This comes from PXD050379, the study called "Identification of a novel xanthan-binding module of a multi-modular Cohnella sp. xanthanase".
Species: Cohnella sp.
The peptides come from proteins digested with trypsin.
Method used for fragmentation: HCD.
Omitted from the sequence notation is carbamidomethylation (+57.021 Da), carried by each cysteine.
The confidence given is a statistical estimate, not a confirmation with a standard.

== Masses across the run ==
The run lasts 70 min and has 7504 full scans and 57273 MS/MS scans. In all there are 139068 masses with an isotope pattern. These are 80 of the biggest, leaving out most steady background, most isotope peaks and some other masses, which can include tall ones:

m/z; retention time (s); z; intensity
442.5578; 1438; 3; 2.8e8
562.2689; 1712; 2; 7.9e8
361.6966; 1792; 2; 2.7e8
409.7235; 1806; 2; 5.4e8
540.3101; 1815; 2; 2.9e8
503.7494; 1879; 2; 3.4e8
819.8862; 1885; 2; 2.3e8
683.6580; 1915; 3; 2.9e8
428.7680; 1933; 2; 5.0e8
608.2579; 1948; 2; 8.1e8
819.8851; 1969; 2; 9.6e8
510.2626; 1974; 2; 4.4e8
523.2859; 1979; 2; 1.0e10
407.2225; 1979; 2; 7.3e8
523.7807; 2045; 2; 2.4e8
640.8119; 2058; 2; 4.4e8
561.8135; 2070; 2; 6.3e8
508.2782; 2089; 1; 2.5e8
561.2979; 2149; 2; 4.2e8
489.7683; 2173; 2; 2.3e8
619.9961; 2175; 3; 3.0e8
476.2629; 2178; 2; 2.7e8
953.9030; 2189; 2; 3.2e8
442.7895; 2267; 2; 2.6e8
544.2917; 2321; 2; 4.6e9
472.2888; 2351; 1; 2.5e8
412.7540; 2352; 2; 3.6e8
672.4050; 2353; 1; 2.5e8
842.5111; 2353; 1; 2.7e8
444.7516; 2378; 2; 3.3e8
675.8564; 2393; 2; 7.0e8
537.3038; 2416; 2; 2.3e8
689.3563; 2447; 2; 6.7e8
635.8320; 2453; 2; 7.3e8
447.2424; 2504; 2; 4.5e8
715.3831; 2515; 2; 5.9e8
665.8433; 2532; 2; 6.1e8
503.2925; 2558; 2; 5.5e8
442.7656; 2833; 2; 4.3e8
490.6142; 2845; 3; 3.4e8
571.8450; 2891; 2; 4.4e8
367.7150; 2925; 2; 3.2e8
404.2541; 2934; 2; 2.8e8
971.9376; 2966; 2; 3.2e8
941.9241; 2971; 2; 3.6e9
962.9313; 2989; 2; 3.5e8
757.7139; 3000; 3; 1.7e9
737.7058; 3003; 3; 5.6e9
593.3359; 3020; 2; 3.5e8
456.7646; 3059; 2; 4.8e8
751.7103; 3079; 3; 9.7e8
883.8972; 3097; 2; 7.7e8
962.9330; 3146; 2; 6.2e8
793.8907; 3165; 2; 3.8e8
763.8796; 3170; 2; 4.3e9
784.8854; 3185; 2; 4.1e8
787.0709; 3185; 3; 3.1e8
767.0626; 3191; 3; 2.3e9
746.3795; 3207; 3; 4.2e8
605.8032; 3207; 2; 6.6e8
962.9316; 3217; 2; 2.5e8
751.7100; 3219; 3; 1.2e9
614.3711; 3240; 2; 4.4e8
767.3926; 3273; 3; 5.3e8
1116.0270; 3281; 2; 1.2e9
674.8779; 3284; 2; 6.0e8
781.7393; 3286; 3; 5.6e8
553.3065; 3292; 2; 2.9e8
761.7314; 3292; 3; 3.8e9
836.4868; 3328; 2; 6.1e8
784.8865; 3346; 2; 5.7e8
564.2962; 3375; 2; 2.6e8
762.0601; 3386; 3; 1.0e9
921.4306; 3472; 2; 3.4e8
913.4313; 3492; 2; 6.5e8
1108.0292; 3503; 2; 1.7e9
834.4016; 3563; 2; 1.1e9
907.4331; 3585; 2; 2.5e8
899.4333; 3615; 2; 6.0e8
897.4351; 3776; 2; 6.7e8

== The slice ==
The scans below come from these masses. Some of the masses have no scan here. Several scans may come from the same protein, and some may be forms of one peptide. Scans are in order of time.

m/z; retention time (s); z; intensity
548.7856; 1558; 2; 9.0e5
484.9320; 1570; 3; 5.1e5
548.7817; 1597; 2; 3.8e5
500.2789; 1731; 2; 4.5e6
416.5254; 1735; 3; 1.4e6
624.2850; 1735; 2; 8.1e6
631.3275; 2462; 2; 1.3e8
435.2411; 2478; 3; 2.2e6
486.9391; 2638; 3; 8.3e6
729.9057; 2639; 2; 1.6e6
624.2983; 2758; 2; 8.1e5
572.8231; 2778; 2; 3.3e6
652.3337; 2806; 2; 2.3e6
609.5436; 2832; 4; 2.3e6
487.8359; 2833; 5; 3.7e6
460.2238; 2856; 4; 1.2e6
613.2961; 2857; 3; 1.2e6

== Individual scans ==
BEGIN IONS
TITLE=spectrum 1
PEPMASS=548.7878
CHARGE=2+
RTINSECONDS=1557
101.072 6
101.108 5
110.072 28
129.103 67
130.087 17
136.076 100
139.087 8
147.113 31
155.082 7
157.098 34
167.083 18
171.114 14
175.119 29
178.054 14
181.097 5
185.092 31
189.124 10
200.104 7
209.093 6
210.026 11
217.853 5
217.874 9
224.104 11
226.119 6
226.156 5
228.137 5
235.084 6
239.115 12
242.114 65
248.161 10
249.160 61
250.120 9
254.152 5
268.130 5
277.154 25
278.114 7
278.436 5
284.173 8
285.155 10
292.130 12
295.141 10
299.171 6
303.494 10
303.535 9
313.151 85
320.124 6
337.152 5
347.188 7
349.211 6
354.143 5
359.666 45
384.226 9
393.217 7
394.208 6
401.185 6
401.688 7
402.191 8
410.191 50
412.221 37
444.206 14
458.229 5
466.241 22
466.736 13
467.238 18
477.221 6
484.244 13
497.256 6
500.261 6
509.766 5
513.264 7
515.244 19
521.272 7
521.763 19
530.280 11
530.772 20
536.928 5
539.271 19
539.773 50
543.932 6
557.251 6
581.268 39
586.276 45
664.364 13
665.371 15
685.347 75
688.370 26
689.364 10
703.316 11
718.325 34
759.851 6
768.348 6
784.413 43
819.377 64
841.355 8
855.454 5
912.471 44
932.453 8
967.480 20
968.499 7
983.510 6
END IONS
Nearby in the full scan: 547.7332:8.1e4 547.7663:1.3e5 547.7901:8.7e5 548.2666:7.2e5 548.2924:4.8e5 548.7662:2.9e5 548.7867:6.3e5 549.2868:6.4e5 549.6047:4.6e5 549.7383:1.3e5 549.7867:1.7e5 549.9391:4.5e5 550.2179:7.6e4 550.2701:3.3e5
Assigned peaks: y1 +K 147.11, y2 +H 284.17, y3 +C 444.21, y4 +A 515.24, y5 +A 586.28, y6 +V 685.35, y7 +V 784.41, y8 +A 855.45, y9 +G 912.47, y10 +A 983.51, b2 +(ac)-AA 185.09, b3 +G 242.11, b4 +A 313.15, b5 +V 412.22, y1-H2O 129.10, y1-NH3 130.09, b2-H2O 167.08, b3-H2O 224.10, b4-H2O 295.14, b5-H2O 394.21, b10-H2O 932.45, a2 157.10, a4 285.16, a5 384.23, p-H2O(2+) 539.77, internal AGA 200.10, internal GAV 228.14, internal AGAV 299.17, K immonium 101.11, H immonium 110.07
First choice: (ac)-AAGAVVAACHK (prob. 0.75)
Protein: Methionine aminopeptidase (map, A0ABT6TCK9, Cohnella hashimotonis), if the peptide is right

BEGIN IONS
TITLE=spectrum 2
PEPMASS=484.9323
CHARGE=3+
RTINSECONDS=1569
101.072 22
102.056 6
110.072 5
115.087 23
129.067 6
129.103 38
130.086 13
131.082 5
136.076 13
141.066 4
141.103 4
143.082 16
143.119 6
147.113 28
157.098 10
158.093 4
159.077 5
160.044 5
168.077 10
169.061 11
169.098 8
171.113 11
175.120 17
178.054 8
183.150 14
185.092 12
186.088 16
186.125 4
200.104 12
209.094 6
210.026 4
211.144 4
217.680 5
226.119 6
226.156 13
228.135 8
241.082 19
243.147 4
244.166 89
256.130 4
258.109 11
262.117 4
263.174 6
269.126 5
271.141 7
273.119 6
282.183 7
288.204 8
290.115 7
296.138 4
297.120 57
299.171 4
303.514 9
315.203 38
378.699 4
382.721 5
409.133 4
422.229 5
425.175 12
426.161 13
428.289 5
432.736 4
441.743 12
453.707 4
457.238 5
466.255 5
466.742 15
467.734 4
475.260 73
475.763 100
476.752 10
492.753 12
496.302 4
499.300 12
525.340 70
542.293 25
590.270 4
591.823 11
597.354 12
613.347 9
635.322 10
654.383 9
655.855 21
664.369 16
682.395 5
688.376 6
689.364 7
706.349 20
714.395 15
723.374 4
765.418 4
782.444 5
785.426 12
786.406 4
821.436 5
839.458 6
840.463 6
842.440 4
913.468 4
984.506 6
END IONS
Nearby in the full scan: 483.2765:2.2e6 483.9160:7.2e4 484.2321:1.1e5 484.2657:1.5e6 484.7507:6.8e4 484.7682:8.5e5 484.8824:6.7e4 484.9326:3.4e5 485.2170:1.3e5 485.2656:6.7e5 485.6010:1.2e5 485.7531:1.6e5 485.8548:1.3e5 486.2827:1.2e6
Assigned peaks: y1 +R 175.12, y2 +I 288.20, y5 +HKE 682.40, y6 +C 842.44, y7 +A 913.47, y7(2+) 457.24, y8 +A 984.51, y8(2+) 492.75, y9(2+) +V 542.29, y10(2+) +V 591.82, y12(2+) +GA 655.86, b2 +AA 143.08, b3 +G 200.10, b4 +A 271.14, y1-NH3 158.09, a2 115.09, a4 243.15, E immonium 102.06, H immonium 110.07
First choice: AAGAVVAACHKEIR (prob. 0.90)
Protein: Methionine aminopeptidase (map, A0ABT6TCK9, Cohnella hashimotonis)

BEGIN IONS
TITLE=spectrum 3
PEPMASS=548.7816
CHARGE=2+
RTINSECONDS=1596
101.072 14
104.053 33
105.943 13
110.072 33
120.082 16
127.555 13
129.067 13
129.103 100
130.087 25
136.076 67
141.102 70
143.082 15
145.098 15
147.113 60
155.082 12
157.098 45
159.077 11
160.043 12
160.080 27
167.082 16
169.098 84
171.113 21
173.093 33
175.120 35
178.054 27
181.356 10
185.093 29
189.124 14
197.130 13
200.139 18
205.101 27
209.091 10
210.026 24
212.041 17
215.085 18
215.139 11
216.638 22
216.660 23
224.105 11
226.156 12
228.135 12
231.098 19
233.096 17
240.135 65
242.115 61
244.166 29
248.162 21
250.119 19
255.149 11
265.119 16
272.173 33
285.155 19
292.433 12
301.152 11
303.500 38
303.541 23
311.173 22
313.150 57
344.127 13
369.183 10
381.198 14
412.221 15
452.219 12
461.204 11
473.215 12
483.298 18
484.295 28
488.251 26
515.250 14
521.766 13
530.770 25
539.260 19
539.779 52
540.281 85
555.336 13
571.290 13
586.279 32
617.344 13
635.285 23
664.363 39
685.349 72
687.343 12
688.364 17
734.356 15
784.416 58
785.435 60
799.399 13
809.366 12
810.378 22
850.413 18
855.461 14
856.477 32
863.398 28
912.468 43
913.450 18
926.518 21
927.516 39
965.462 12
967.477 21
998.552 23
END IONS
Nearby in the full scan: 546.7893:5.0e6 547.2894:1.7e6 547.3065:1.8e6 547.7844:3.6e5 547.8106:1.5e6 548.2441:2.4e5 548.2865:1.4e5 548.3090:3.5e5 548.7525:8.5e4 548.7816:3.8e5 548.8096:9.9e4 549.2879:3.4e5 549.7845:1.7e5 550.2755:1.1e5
Assigned peaks: y1 +K 147.11, y5 586.28, y6 +V 685.35, y7 +V 784.42, y8 +A 855.46, y9 +G 912.47, b2 +(ac)-AA 185.09, b3 +G 242.12, b4 +A 313.15, b5 +V 412.22, y1-H2O 129.10, y1-NH3 130.09, b2-H2O 167.08, b3-H2O 224.11, a2 157.10, a4 285.16, p-H2O(2+) 539.78, internal GAV 228.14, H immonium 110.07
First choice: (ac)-AAGAVVAACHK (prob. 0.80)
Protein: Methionine aminopeptidase (map, A0ABT6TCK9, Cohnella hashimotonis), if the peptide is right

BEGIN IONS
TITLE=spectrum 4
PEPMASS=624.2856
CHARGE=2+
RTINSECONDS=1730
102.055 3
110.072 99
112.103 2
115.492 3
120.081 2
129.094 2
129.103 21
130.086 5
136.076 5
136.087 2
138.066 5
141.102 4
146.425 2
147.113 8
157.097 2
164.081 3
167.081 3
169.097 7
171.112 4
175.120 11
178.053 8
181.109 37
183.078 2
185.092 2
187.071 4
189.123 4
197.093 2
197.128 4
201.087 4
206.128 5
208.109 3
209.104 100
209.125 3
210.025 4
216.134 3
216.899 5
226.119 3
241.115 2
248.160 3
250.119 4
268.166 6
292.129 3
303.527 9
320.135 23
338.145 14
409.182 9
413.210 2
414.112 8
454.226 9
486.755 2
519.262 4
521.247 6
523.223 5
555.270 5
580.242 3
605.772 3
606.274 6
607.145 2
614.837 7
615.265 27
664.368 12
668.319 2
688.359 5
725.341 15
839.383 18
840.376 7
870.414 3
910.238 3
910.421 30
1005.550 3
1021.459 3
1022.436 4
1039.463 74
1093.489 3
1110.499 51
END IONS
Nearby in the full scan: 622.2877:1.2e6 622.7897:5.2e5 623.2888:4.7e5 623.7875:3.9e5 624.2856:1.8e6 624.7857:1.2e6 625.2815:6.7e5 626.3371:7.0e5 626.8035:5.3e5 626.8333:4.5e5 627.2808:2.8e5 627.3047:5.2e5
Assigned peaks: y1 +R 175.12, y4 +SCV 521.25, y5 +F 668.32, y6 +G 725.34, y7 +N 839.38, y8 +A 910.42, y9 +Q(deam) 1039.46, y10 +A 1110.50, b2 +HA 209.10, b3 +Q(deam) 338.15, b4 +A 409.18, b5 +N 523.22, b6 +G 580.24, y9-H2O 1021.46, y9-NH3 1022.44, b3-H2O 320.14, a2 181.11, internal AQ(deam) 201.09, internal GFS 292.13, H immonium 110.07, F immonium 120.08
First choice: HAQ(deam)ANGFSCVR (prob. 0.99)
Protein: Methionine aminopeptidase (map, A0ABT6TCK9, Cohnella hashimotonis)

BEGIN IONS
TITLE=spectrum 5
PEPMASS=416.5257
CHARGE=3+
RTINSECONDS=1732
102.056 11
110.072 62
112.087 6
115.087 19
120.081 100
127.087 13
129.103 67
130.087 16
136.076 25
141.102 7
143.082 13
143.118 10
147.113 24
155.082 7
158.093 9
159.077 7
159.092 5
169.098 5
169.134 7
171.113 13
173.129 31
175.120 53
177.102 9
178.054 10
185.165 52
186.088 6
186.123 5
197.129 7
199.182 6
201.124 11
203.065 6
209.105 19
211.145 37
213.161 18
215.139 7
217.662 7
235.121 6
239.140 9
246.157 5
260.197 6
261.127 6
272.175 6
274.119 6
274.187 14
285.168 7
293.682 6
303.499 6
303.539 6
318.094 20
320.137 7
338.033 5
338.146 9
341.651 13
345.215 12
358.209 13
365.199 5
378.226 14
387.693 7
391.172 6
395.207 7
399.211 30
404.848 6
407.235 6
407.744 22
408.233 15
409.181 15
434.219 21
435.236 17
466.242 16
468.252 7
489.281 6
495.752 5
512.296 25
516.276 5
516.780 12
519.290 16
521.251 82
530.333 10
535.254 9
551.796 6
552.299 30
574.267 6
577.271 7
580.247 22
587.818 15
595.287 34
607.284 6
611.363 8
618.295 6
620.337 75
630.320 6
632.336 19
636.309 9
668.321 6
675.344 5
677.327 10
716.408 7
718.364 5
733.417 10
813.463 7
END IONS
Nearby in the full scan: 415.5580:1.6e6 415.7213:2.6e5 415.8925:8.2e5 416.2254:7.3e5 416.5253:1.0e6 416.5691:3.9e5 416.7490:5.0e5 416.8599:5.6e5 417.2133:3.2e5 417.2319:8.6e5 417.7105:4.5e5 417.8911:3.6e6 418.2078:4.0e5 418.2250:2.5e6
The same neutral mass as scan 4, at another charge and at about the same time. The peaks in common include that scan's b2, b3, b4, b6, y1, y4 and y5.
Assigned peaks: y1 +R 175.12, y2 +V 274.19, y3 +C 434.22, y4 +S 521.25, y4(2+) 261.13, y5 +F 668.32, b2 +HA 209.11, b3 +Q(deam) 338.15, b4 +A 409.18, b6 +NG 580.25, y1-NH3 158.09, b3-H2O 320.14, b4-H2O 391.17, H immonium 110.07, R-NH3 immonium 112.09, F immonium 120.08
First choice: HAQ(deam)ANGFSCVR (prob. 0.95)
Protein: Methionine aminopeptidase (map, A0ABT6TCK9, Cohnella hashimotonis)

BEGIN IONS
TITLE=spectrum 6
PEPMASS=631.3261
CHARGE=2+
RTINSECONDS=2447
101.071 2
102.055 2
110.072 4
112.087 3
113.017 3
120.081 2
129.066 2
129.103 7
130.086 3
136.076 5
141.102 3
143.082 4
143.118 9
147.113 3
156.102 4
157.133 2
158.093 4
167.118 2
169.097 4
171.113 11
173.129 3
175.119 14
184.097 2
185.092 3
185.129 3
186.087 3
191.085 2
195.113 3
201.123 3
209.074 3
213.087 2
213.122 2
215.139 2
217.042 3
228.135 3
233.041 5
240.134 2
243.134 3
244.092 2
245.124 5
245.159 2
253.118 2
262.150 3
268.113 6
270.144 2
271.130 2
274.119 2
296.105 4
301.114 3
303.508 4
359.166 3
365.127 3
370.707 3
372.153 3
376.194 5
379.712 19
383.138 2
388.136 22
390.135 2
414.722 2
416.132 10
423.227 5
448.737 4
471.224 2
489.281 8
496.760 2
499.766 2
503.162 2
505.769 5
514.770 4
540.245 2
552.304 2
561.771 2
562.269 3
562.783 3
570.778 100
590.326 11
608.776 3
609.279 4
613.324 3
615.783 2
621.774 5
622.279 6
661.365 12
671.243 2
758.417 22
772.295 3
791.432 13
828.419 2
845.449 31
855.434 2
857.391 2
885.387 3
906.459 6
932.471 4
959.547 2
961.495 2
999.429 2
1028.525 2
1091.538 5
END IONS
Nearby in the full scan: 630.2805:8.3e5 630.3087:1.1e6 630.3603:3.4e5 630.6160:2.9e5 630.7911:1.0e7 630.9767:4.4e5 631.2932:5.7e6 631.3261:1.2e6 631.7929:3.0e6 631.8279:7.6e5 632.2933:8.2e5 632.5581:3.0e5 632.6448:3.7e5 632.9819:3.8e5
Assigned peaks: y1 +K 147.11, y4 +YIE 552.30, y7 +PAA 791.43, y8 +D 906.46, y10 +GQ 1091.54, b2 +VA 171.11, b3 +G 228.14, b5 +QD 471.22, y1-H2O 129.10, y1-NH3 130.09, b7-NH3 622.28, a2 143.12, Q immonium 101.07, E immonium 102.06, Y immonium 136.08
First choice: VAGQDPAAYIEK (prob. 0.90)
Protein: Sugar phosphate isomerase/epimerase (KB449_27810, A0ABT6TRC8, Cohnella hashimotonis)

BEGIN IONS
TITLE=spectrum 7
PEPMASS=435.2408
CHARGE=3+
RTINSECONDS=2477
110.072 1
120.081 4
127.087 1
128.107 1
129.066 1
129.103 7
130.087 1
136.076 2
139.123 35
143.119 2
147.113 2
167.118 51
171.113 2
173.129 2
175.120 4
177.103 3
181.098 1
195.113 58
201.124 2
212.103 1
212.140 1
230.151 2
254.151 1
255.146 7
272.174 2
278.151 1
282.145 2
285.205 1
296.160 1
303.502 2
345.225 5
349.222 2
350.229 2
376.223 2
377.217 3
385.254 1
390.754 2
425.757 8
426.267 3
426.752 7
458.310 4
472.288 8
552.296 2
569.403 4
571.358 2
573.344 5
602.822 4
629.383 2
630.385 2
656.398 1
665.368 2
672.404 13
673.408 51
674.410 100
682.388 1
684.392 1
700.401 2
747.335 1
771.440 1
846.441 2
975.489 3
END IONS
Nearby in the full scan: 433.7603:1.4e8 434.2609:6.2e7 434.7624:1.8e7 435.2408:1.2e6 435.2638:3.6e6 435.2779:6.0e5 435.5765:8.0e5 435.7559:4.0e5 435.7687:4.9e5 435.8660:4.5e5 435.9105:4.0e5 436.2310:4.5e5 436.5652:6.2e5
Assigned peaks: y1 +R 175.12, y3 +GI 345.23, y4 +I 458.31, y5 +D 573.34, y7 +CL 846.44, y8 +E 975.49, y9(2+) +K 552.30, y10(2+) +T 602.82, b2 +VT 201.12, a2 173.13
First choice: VTKECLDIGIR (prob. 0.90)
Protein: Methionine aminopeptidase (map, A0ABT6TCK9, Cohnella hashimotonis)

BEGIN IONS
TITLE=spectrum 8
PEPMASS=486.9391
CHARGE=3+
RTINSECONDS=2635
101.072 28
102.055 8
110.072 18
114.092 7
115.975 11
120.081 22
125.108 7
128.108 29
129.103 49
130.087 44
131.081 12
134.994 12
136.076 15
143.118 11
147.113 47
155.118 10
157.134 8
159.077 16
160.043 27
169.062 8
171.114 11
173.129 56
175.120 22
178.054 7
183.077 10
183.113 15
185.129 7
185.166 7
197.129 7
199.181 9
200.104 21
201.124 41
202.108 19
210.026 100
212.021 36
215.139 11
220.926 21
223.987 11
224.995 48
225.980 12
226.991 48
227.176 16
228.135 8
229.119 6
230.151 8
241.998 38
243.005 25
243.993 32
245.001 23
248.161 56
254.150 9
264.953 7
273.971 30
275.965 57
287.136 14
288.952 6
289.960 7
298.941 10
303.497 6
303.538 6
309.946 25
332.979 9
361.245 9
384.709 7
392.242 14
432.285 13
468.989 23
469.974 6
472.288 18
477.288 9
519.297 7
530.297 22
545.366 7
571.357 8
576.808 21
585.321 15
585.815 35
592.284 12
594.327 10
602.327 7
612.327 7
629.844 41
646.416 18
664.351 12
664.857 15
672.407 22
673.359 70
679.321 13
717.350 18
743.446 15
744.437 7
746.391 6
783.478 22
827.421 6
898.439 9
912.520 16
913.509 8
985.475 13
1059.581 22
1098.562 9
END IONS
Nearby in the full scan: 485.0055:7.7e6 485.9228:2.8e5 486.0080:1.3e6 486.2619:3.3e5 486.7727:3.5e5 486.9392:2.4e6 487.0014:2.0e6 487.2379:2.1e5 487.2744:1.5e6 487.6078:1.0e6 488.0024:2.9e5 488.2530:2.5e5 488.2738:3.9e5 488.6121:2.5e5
Assigned peaks: y1 +K 147.11, y2 +T 248.16, y3 +I 361.25, y4 +A 432.29, y5 +I 545.37, y6 +T 646.42, y7 +H 783.48, y7(2+) 392.24, y8 +E 912.52, y9 +F 1059.58, y9(2+) 530.30, y10(2+) +Q 594.33, y11(2+) +A 629.84, y12(2+) +S 673.36, b2 +LS 201.12, b10 1098.56, y1-H2O 129.10, y1-NH3 130.09, y2-H2O 230.15, y10-H2O(2+) 585.32, y10-NH3(2+) 585.82, y12-H2O(2+) 664.35, b2-H2O 183.11, b3-H2O 254.15, a2 173.13, internal SAQ 287.14, Q immonium 101.07, E immonium 102.06, H immonium 110.07, F immonium 120.08, y12-H2O(2+)+i 664.86
First choice: LSAQFEHTIAITK (prob. 0.99)
Protein: Methionine aminopeptidase (map, A0ABT6TCK9, Cohnella hashimotonis)

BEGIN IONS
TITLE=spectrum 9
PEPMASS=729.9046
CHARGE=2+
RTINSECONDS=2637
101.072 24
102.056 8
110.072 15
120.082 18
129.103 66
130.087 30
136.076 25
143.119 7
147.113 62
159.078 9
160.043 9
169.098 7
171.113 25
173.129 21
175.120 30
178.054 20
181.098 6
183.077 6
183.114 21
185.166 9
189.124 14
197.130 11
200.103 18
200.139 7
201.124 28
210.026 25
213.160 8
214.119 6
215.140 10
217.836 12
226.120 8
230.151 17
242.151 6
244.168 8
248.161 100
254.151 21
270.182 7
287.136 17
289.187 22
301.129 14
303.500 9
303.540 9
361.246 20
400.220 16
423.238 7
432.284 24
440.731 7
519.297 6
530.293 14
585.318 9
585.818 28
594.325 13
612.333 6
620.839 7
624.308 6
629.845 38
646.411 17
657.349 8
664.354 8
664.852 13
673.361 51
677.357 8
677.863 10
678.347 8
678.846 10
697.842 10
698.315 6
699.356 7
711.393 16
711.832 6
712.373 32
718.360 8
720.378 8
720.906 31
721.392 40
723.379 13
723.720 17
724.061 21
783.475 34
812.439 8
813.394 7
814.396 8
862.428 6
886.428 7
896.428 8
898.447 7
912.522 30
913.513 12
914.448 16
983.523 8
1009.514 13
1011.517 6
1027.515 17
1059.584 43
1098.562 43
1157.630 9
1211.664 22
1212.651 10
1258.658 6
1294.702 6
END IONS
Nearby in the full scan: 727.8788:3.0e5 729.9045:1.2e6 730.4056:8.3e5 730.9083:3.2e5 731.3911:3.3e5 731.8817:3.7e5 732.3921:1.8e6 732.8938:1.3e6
The same neutral mass as scan 8, at another charge and at about the same time. Shared peaks include scan 8's y6, y7, y8, y9, y9(2+), y10(2+), y11(2+) and y12(2+).
Assigned peaks: y1 +K 147.11, y2 +T 248.16, y3 +I 361.25, y4 +A 432.28, y6 +TI 646.41, y7 +H 783.48, y8 +E 912.52, y9 +F 1059.58, y9(2+) 530.29, y10(2+) +Q 594.33, y11(2+) +A 629.85, y12(2+) +S 673.36, b2 +LS 201.12, b4 +AQ 400.22, b7 +FEH 813.39, b8 +T 914.45, b9 +I 1027.52, b10 +A 1098.56, b11 +I 1211.66, y1-H2O 129.10, y1-NH3 130.09, y2-H2O 230.15, y10-H2O(2+) 585.32, y10-NH3(2+) 585.82, y11-H2O(2+) 620.84, y12-H2O(2+) 664.35, y12-NH3(2+) 664.85, b2-H2O 183.11, b3-H2O 254.15, b8-H2O 896.43, b9-H2O 1009.51, b12-H2O 1294.70, a2 173.13, a3 244.17, p-H2O(2+) 720.91, p-NH3(2+) 721.39, internal SA 159.08, internal TI-H2O 197.13, internal AQ 200.10, internal TI 215.14, internal SAQ 287.14, internal HTIA 423.24, Q immonium 101.07, E immonium 102.06, H immonium 110.07, F immonium 120.08
First choice: LSAQFEHTIAITK (prob. 0.99)
Protein: Methionine aminopeptidase (map, A0ABT6TCK9, Cohnella hashimotonis)

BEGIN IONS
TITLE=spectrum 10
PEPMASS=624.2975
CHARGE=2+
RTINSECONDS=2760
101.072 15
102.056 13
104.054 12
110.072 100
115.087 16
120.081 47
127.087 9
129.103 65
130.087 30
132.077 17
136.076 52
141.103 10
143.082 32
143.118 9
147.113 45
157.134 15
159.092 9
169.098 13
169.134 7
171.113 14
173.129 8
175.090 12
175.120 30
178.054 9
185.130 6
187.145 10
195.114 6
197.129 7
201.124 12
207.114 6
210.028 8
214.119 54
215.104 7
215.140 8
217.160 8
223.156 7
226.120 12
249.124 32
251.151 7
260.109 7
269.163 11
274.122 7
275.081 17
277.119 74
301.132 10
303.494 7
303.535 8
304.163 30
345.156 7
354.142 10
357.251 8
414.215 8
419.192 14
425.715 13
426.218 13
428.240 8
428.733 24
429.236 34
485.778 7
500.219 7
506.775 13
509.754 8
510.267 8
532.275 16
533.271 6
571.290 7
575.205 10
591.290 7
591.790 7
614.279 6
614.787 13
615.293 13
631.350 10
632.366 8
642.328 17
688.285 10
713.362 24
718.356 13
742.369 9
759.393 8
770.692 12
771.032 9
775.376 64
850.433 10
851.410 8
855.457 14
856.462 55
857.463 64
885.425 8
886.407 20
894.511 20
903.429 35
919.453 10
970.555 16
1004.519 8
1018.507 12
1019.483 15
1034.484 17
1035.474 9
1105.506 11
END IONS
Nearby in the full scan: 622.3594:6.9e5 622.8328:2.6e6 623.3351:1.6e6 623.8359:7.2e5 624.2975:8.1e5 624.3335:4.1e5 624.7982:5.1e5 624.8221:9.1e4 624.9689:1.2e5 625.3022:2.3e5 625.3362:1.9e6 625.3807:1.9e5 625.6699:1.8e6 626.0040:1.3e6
Assigned peaks: y1 +R 175.12, y2 +E 304.16, y3 +D 419.19, y4 +I 532.28, y5 +W 718.36, y6 +G 775.38, y7 +Q 903.43, y8 +M 1034.48, y9 +A 1105.51, b2 +AA 143.08, b3 +A 214.12, b4 +M 345.16, y7-H2O 885.43, y7-NH3 886.41, a2 115.09, p-H2O(2+) 615.29, internal AAM 274.12, Q immonium 101.07, E immonium 102.06, M immonium 104.05, W immonium 159.09
First choice: AAAMQGWIDER (prob. 0.99)
Protein: Delta-aminolevulinic acid dehydratase (hemB, A0ABT6TFW1, Cohnella hashimotonis)

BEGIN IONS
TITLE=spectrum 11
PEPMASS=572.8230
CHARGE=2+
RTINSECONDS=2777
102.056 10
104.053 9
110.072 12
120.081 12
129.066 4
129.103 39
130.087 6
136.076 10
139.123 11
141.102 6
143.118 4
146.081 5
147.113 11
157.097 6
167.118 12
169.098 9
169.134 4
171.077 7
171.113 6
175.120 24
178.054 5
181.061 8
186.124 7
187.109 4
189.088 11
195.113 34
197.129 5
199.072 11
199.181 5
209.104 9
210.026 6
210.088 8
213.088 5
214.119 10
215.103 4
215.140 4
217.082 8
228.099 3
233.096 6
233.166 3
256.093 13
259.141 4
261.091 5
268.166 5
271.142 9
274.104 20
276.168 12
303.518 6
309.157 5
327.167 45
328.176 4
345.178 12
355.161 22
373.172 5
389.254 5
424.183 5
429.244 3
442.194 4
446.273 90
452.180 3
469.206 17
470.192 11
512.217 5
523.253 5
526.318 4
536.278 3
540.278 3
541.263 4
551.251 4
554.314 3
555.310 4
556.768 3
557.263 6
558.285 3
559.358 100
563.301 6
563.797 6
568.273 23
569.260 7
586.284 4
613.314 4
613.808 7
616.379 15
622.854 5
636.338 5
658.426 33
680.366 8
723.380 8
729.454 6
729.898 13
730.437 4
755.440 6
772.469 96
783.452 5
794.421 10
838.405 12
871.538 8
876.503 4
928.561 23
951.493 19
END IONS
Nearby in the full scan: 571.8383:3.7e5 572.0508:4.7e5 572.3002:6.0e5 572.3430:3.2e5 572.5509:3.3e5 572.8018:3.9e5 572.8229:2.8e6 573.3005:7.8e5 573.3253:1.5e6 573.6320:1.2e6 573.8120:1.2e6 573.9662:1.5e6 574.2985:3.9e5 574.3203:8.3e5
Assigned peaks: y1 +R 175.12, y2 +T 276.17, y3 +L 389.25, y4 +G 446.27, y5 +I 559.36, y6 +V 658.43, y7 +N 772.47, y8 +V 871.54, y9 +G 928.56, b2 +ES 217.08, b3 +G 274.10, b4 +V 373.17, b6 +NV 586.28, y2-NH3 259.14, y4-NH3 429.24, y7-NH3 755.44, b2-H2O 199.07, b3-H2O 256.09, b4-H2O 355.16, b5-H2O 469.21, b5-NH3 470.19, b6-H2O 568.27, b6-NH3 569.26, a1 102.06, a2 189.09, a4 345.18, internal GV-CO 129.10, internal IG-CO 143.12, internal GV 157.10, internal IG 171.11, internal VN-CO 186.12, internal LT-H2O 197.13, internal VN 214.12, internal LT 215.14, internal GVN 271.14
First choice: ESGVNVIGLTR (prob. 0.99)
Protein: Transcription attenuation protein MtrB (mtrB, A0ABT6TF64, Cohnella hashimotonis)

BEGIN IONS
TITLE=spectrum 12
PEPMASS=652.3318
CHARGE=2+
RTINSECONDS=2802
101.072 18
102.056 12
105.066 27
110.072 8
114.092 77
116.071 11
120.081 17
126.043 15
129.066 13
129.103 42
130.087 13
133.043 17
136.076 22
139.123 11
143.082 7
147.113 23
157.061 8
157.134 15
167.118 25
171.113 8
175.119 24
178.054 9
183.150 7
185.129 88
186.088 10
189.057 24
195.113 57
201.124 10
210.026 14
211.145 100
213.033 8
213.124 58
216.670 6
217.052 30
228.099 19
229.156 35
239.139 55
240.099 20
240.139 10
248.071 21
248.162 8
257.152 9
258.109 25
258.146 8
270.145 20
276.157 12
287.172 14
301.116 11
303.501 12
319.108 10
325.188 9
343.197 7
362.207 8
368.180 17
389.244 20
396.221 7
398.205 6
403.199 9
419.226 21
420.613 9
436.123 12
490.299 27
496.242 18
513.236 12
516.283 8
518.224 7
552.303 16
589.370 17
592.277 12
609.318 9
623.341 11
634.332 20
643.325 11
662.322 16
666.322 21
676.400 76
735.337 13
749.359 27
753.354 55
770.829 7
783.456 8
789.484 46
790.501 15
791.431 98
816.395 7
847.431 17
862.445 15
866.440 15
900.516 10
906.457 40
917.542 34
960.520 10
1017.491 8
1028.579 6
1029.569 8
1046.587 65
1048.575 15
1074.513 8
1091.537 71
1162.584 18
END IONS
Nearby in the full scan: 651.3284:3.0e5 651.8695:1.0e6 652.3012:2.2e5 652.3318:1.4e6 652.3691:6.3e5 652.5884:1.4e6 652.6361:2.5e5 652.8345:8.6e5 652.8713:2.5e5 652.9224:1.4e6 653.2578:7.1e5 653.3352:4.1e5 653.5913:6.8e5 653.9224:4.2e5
Against scan 6, this peptide measures about 42.01 Da heavier. The peaks in common include that scan's y1, y4, y7, y8 and y10. Shifted by that mass: scan 6's b2 to 213.12, b3 to 270.15, b5 to 513.24.
Assigned peaks: y1 +K 147.11, y2 +E 276.16, y3 +I 389.24, y4 +Y 552.30, y5 +A 623.34, y7 +PA 791.43, y7(2+) 396.22, y8 +D 906.46, y10 +GQ 1091.54, y11 +A 1162.58, b2 +(ac)-VA 213.12, b3 +G 270.15, b4 +Q 398.21, b5 +D 513.24, y1-H2O 129.10, y1-NH3 130.09, y2-H2O 258.15, y9-NH3 1017.49, y10-NH3 1074.51, b2-H2O 195.11, b6-H2O 592.28, b8-NH3 735.34, a1 114.09, a2 185.13, p-H2O(2+) 643.33, internal GQD 301.12, internal PAAY 403.20, internal PAAYI 516.28, Q immonium 101.07, E immonium 102.06, Y immonium 136.08
First choice: (ac)-VAGQDPAAYIEK (prob. 0.85)
Protein: Sugar phosphate isomerase/epimerase (KB449_27810, A0ABT6TRC8, Cohnella hashimotonis)

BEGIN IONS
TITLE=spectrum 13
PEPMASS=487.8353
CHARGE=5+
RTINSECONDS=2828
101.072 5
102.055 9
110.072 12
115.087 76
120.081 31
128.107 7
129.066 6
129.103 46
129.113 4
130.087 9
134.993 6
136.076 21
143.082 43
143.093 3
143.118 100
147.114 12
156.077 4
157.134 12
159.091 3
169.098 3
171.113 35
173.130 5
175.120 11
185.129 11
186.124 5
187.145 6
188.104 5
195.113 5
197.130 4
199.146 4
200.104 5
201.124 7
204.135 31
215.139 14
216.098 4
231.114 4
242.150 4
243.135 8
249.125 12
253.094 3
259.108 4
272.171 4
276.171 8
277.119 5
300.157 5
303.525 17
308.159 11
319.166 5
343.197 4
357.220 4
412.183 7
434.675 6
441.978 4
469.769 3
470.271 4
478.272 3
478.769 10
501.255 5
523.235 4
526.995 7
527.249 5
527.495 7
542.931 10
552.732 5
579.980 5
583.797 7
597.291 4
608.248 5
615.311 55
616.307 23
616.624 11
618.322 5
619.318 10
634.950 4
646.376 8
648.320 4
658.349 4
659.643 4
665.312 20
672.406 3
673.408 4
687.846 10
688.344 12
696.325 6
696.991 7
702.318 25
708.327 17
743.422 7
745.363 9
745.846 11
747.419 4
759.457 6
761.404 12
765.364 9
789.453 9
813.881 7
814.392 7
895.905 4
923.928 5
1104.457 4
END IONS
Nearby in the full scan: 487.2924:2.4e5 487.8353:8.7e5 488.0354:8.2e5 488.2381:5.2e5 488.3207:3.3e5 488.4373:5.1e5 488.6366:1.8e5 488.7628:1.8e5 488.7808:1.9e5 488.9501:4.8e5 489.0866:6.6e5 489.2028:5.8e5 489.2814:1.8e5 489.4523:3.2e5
Assigned peaks: y1 +K 147.11, y2 +G 204.14, y3 +D 319.17, y6 +PAQ 615.31, y6(2+) 308.16, y10(2+) 583.80, y11(2+) +A 619.32, y12(2+) +H 687.85, y13(2+) +N(deam) 745.36, y14(2+) +H 813.88, y14(3+) 542.93, y15(3+) +Y 597.29, y16(2+) +G 923.93, y17(3+) +F 665.31, y18(3+) +E 708.33, b2 +AA 143.08, b3 +G 200.10, y1-H2O 129.10, y1-NH3 130.09, y2-H2O 186.12, y9-H2O(2+) 501.26, a2 115.09, internal AGL 242.15, internal GLE 300.16, internal PAQD 412.18, Q immonium 101.07, E immonium 102.06, H immonium 110.07, F immonium 120.08, Y immonium 136.08, y12(2+)+i 688.34
First choice: AAGLEFGYHN(deam)HAFEFKPAQDGK (prob. 0.95)
Protein: Sugar phosphate isomerase/epimerase (KB449_27810, A0ABT6TRC8, Cohnella hashimotonis)

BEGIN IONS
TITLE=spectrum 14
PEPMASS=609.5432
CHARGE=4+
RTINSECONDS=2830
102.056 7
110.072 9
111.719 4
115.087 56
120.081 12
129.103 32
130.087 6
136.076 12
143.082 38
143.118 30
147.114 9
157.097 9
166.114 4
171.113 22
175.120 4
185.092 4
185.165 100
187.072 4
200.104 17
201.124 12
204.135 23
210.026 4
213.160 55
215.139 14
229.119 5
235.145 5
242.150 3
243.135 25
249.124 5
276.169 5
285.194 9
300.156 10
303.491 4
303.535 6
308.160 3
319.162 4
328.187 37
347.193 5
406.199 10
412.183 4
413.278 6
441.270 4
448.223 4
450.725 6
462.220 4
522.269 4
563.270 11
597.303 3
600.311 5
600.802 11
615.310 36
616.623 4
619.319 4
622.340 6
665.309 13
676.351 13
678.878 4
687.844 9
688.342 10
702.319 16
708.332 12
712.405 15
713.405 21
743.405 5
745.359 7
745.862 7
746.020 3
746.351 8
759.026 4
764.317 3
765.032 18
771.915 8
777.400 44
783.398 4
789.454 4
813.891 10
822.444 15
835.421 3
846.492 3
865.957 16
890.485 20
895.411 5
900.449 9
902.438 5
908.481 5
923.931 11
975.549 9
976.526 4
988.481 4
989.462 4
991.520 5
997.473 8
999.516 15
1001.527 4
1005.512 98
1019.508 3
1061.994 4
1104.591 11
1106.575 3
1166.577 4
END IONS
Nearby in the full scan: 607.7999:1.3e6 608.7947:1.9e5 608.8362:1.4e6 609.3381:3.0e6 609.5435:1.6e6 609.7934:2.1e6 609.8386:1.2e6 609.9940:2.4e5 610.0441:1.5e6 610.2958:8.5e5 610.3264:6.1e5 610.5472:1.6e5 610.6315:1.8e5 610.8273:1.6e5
Same neutral mass as scan 13, at another charge and at about the same time. Shared peaks include scan 13's y6(2+), y11(2+), y12(2+), y13(2+), y14(2+), y16(2+), y17(3+) and y18(3+).
Assigned peaks: y1 +K 147.11, y2 +G 204.14, y3 +D 319.16, y6 +PAQ 615.31, y6(2+) 308.16, y7 +K 743.41, y8 +F 890.49, y9 +E 1019.51, y10 +F 1166.58, y11(2+) +A 619.32, y12(2+) +H 687.84, y13(2+) +N(deam) 745.36, y14(2+) +H 813.89, y15(2+) +Y 895.41, y16(2+) +G 923.93, y17(2+) +F 997.47, y17(3+) 665.31, y18(2+) +E 1061.99, y18(3+) 708.33, y19(3+) +L 746.02, y20(3+) +G 765.03, b2 +AA 143.08, b3 +G 200.10, y1-H2O 129.10, y1-NH3 130.09, y6-H2O 597.30, a2 115.09, internal AGL 242.15, internal GLE 300.16, internal PAQD 412.18, E immonium 102.06, H immonium 110.07, F immonium 120.08, Y immonium 136.08, y12(2+)+i 688.34, y13(2+)+i 745.86, y19(3+)+i 746.35
First choice: AAGLEFGYHN(deam)HAFEFKPAQDGK (prob. 0.98)
Protein: Sugar phosphate isomerase/epimerase (KB449_27810, A0ABT6TRC8, Cohnella hashimotonis)

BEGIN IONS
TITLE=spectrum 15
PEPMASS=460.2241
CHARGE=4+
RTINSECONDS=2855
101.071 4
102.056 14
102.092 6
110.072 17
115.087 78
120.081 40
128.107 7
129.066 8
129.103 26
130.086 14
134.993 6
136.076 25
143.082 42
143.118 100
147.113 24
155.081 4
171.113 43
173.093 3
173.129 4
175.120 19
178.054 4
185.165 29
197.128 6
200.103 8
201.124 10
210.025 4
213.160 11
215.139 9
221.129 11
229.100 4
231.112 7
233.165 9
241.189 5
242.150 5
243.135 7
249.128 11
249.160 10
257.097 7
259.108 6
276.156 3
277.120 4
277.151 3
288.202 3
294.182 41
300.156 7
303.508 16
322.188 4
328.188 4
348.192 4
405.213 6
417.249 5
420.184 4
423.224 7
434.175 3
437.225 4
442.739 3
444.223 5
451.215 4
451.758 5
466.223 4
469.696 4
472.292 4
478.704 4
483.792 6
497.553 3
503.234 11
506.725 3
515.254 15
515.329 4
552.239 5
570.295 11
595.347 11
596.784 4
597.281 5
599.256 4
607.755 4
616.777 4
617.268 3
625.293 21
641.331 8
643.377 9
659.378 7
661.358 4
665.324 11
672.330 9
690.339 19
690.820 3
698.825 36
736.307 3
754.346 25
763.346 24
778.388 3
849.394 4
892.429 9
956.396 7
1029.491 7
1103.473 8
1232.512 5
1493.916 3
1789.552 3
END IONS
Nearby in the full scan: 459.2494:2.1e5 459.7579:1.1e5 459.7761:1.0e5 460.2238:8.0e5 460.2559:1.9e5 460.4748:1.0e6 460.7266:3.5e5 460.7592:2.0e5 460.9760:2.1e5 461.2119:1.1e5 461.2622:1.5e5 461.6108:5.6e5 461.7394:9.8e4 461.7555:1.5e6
Against scan 13, the neutral mass is about 597.27 Da lighter. Shared peaks include scan 13's b2, b3 and y1. Shifted by that mass, divided by the ion's charge: that scan's y14(2+) to 515.25 (y8(2+) here), y16(2+) to 625.29 (y10(2+) here), y17(3+) to 466.22 (y11(3+) here).
Assigned peaks: y1 +K 147.11, y2 +F 294.18, y3 +E 423.22, y4 +F 570.30, y5 +A 641.33, y6 +H 778.39, y7 +N 892.43, y8 +H 1029.49, y8(2+) 515.25, y9(2+) +Y 596.78, y10(2+) +G 625.29, y11(2+) +F 698.83, y11(3+) 466.22, y12(2+) +E 763.35, b2 +AA 143.08, b3 +G 200.10, y1-H2O 129.10, y1-NH3 130.09, y2-NH3 277.15, y3-H2O 405.21, y10-NH3(2+) 616.78, y12-H2O(2+) 754.35, a2 115.09, internal AG-CO 101.07, internal AG 129.07, internal GL-CO 143.12, internal GL 171.11, internal LE-CO 215.14, internal AGL 242.15, internal LE 243.14, internal EF-H2O 259.11, internal EF 277.12, internal GLE 300.16, E immonium 102.06, H immonium 110.07, F immonium 120.08, Y immonium 136.08, y9(2+)+i 597.28
First choice: AAGLEFGYHNHAFEFK (prob. 0.99)
Protein: Sugar phosphate isomerase/epimerase (KB449_27810, A0ABT6TRC8, Cohnella hashimotonis)

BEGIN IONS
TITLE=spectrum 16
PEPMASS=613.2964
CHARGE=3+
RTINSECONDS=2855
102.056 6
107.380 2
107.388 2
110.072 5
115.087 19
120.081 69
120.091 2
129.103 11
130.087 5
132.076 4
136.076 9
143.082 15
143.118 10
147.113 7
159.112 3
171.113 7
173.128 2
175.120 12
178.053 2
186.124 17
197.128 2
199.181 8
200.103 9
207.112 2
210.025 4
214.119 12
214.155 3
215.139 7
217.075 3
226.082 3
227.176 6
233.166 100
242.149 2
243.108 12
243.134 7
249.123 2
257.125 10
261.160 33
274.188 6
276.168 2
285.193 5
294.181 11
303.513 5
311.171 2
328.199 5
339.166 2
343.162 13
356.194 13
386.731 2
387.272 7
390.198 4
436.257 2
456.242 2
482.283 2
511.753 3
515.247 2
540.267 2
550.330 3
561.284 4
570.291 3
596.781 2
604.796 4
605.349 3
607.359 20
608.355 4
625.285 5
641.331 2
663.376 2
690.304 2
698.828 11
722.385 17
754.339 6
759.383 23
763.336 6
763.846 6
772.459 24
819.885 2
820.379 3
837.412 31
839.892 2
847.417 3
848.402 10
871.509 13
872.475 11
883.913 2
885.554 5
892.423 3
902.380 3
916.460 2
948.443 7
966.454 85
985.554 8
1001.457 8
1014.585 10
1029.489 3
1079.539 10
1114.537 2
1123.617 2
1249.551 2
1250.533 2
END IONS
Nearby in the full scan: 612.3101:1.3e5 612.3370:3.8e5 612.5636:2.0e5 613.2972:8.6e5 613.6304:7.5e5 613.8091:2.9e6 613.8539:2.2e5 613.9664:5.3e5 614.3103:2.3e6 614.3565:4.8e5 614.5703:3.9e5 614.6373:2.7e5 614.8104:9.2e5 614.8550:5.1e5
The same neutral mass as scan 15, in a different charge state and at about the same time. Shared peaks include that scan's y5, y7, y8, y8(2+), y9(2+), y10(2+), y11(2+) and y12(2+).
Assigned peaks: y1 +K 147.11, y2 +F 294.18, y4 +FE 570.29, y5 +A 641.33, y7 +NH 892.42, y8 +H 1029.49, y8(2+) 515.25, y9(2+) +Y 596.78, y10 +G 1249.55, y10(2+) 625.29, y11(2+) +F 698.83, y12(2+) +E 763.34, y13(2+) +L 819.89, y14(2+) +G 848.40, y15(2+) +A 883.91, b2 +AA 143.08, b3 +G 200.10, y1-H2O 129.10, y1-NH3 130.09, y2-H2O 276.17, y11-NH3(2+) 690.30, y12-H2O(2+) 754.34, y14-NH3(2+) 839.89, b14-H2O(2+) 763.85, a2 115.09, internal AGL 242.15, E immonium 102.06, H immonium 110.07, F immonium 120.08, Y immonium 136.08
First choice: AAGLEFGYHNHAFEFK (prob. 0.99)
Protein: Sugar phosphate isomerase/epimerase (KB449_27810, A0ABT6TRC8, Cohnella hashimotonis)

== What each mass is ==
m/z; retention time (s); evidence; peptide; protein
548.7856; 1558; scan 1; (ac)-AAGAVVAACHK (uncertain); map, if the peptide is right
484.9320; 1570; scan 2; AAGAVVAACHKEIR; map
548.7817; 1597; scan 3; (ac)-AAGAVVAACHK (uncertain); map, if the peptide is right
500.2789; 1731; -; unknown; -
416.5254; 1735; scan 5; HAQ(deam)ANGFSCVR; map
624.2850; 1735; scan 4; HAQ(deam)ANGFSCVR; map
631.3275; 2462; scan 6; VAGQDPAAYIEK; Sugar phosphate isomerase/epimerase (A0ABT6TRC8)
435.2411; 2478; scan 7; VTKECLDIGIR; map
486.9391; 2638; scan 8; LSAQFEHTIAITK; map
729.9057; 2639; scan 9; LSAQFEHTIAITK; map
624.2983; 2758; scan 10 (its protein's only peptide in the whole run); AAAMQGWIDER; hemB (rests on one peptide)
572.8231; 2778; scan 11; ESGVNVIGLTR; mtrB
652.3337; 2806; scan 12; (ac)-VAGQDPAAYIEK; Sugar phosphate isomerase/epimerase (A0ABT6TRC8)
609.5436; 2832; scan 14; AAGLEFGYHN(deam)HAFEFKPAQDGK; Sugar phosphate isomerase/epimerase (A0ABT6TRC8)
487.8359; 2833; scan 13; AAGLEFGYHN(deam)HAFEFKPAQDGK; Sugar phosphate isomerase/epimerase (A0ABT6TRC8)
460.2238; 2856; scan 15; AAGLEFGYHNHAFEFK; Sugar phosphate isomerase/epimerase (A0ABT6TRC8)
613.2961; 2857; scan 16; AAGLEFGYHNHAFEFK; Sugar phosphate isomerase/epimerase (A0ABT6TRC8)

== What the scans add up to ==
- Scans 2, 4, 5, 7, 8 and 9: 4 peptides of Methionine aminopeptidase (map, A0ABT6TCK9, Cohnella hashimotonis). These scans cover residues 15-28, 125-135, 153-163 and 227-239 of its 249 residues. Scans 1 and 3 may belong here too.
- Scans 6, 12, 13, 14, 15 and 16: 3 peptides of Sugar phosphate isomerase/epimerase (KB449_27810, A0ABT6TRC8, Cohnella hashimotonis). These scans cover residues 126-147 and 173-184 of its 256 residues.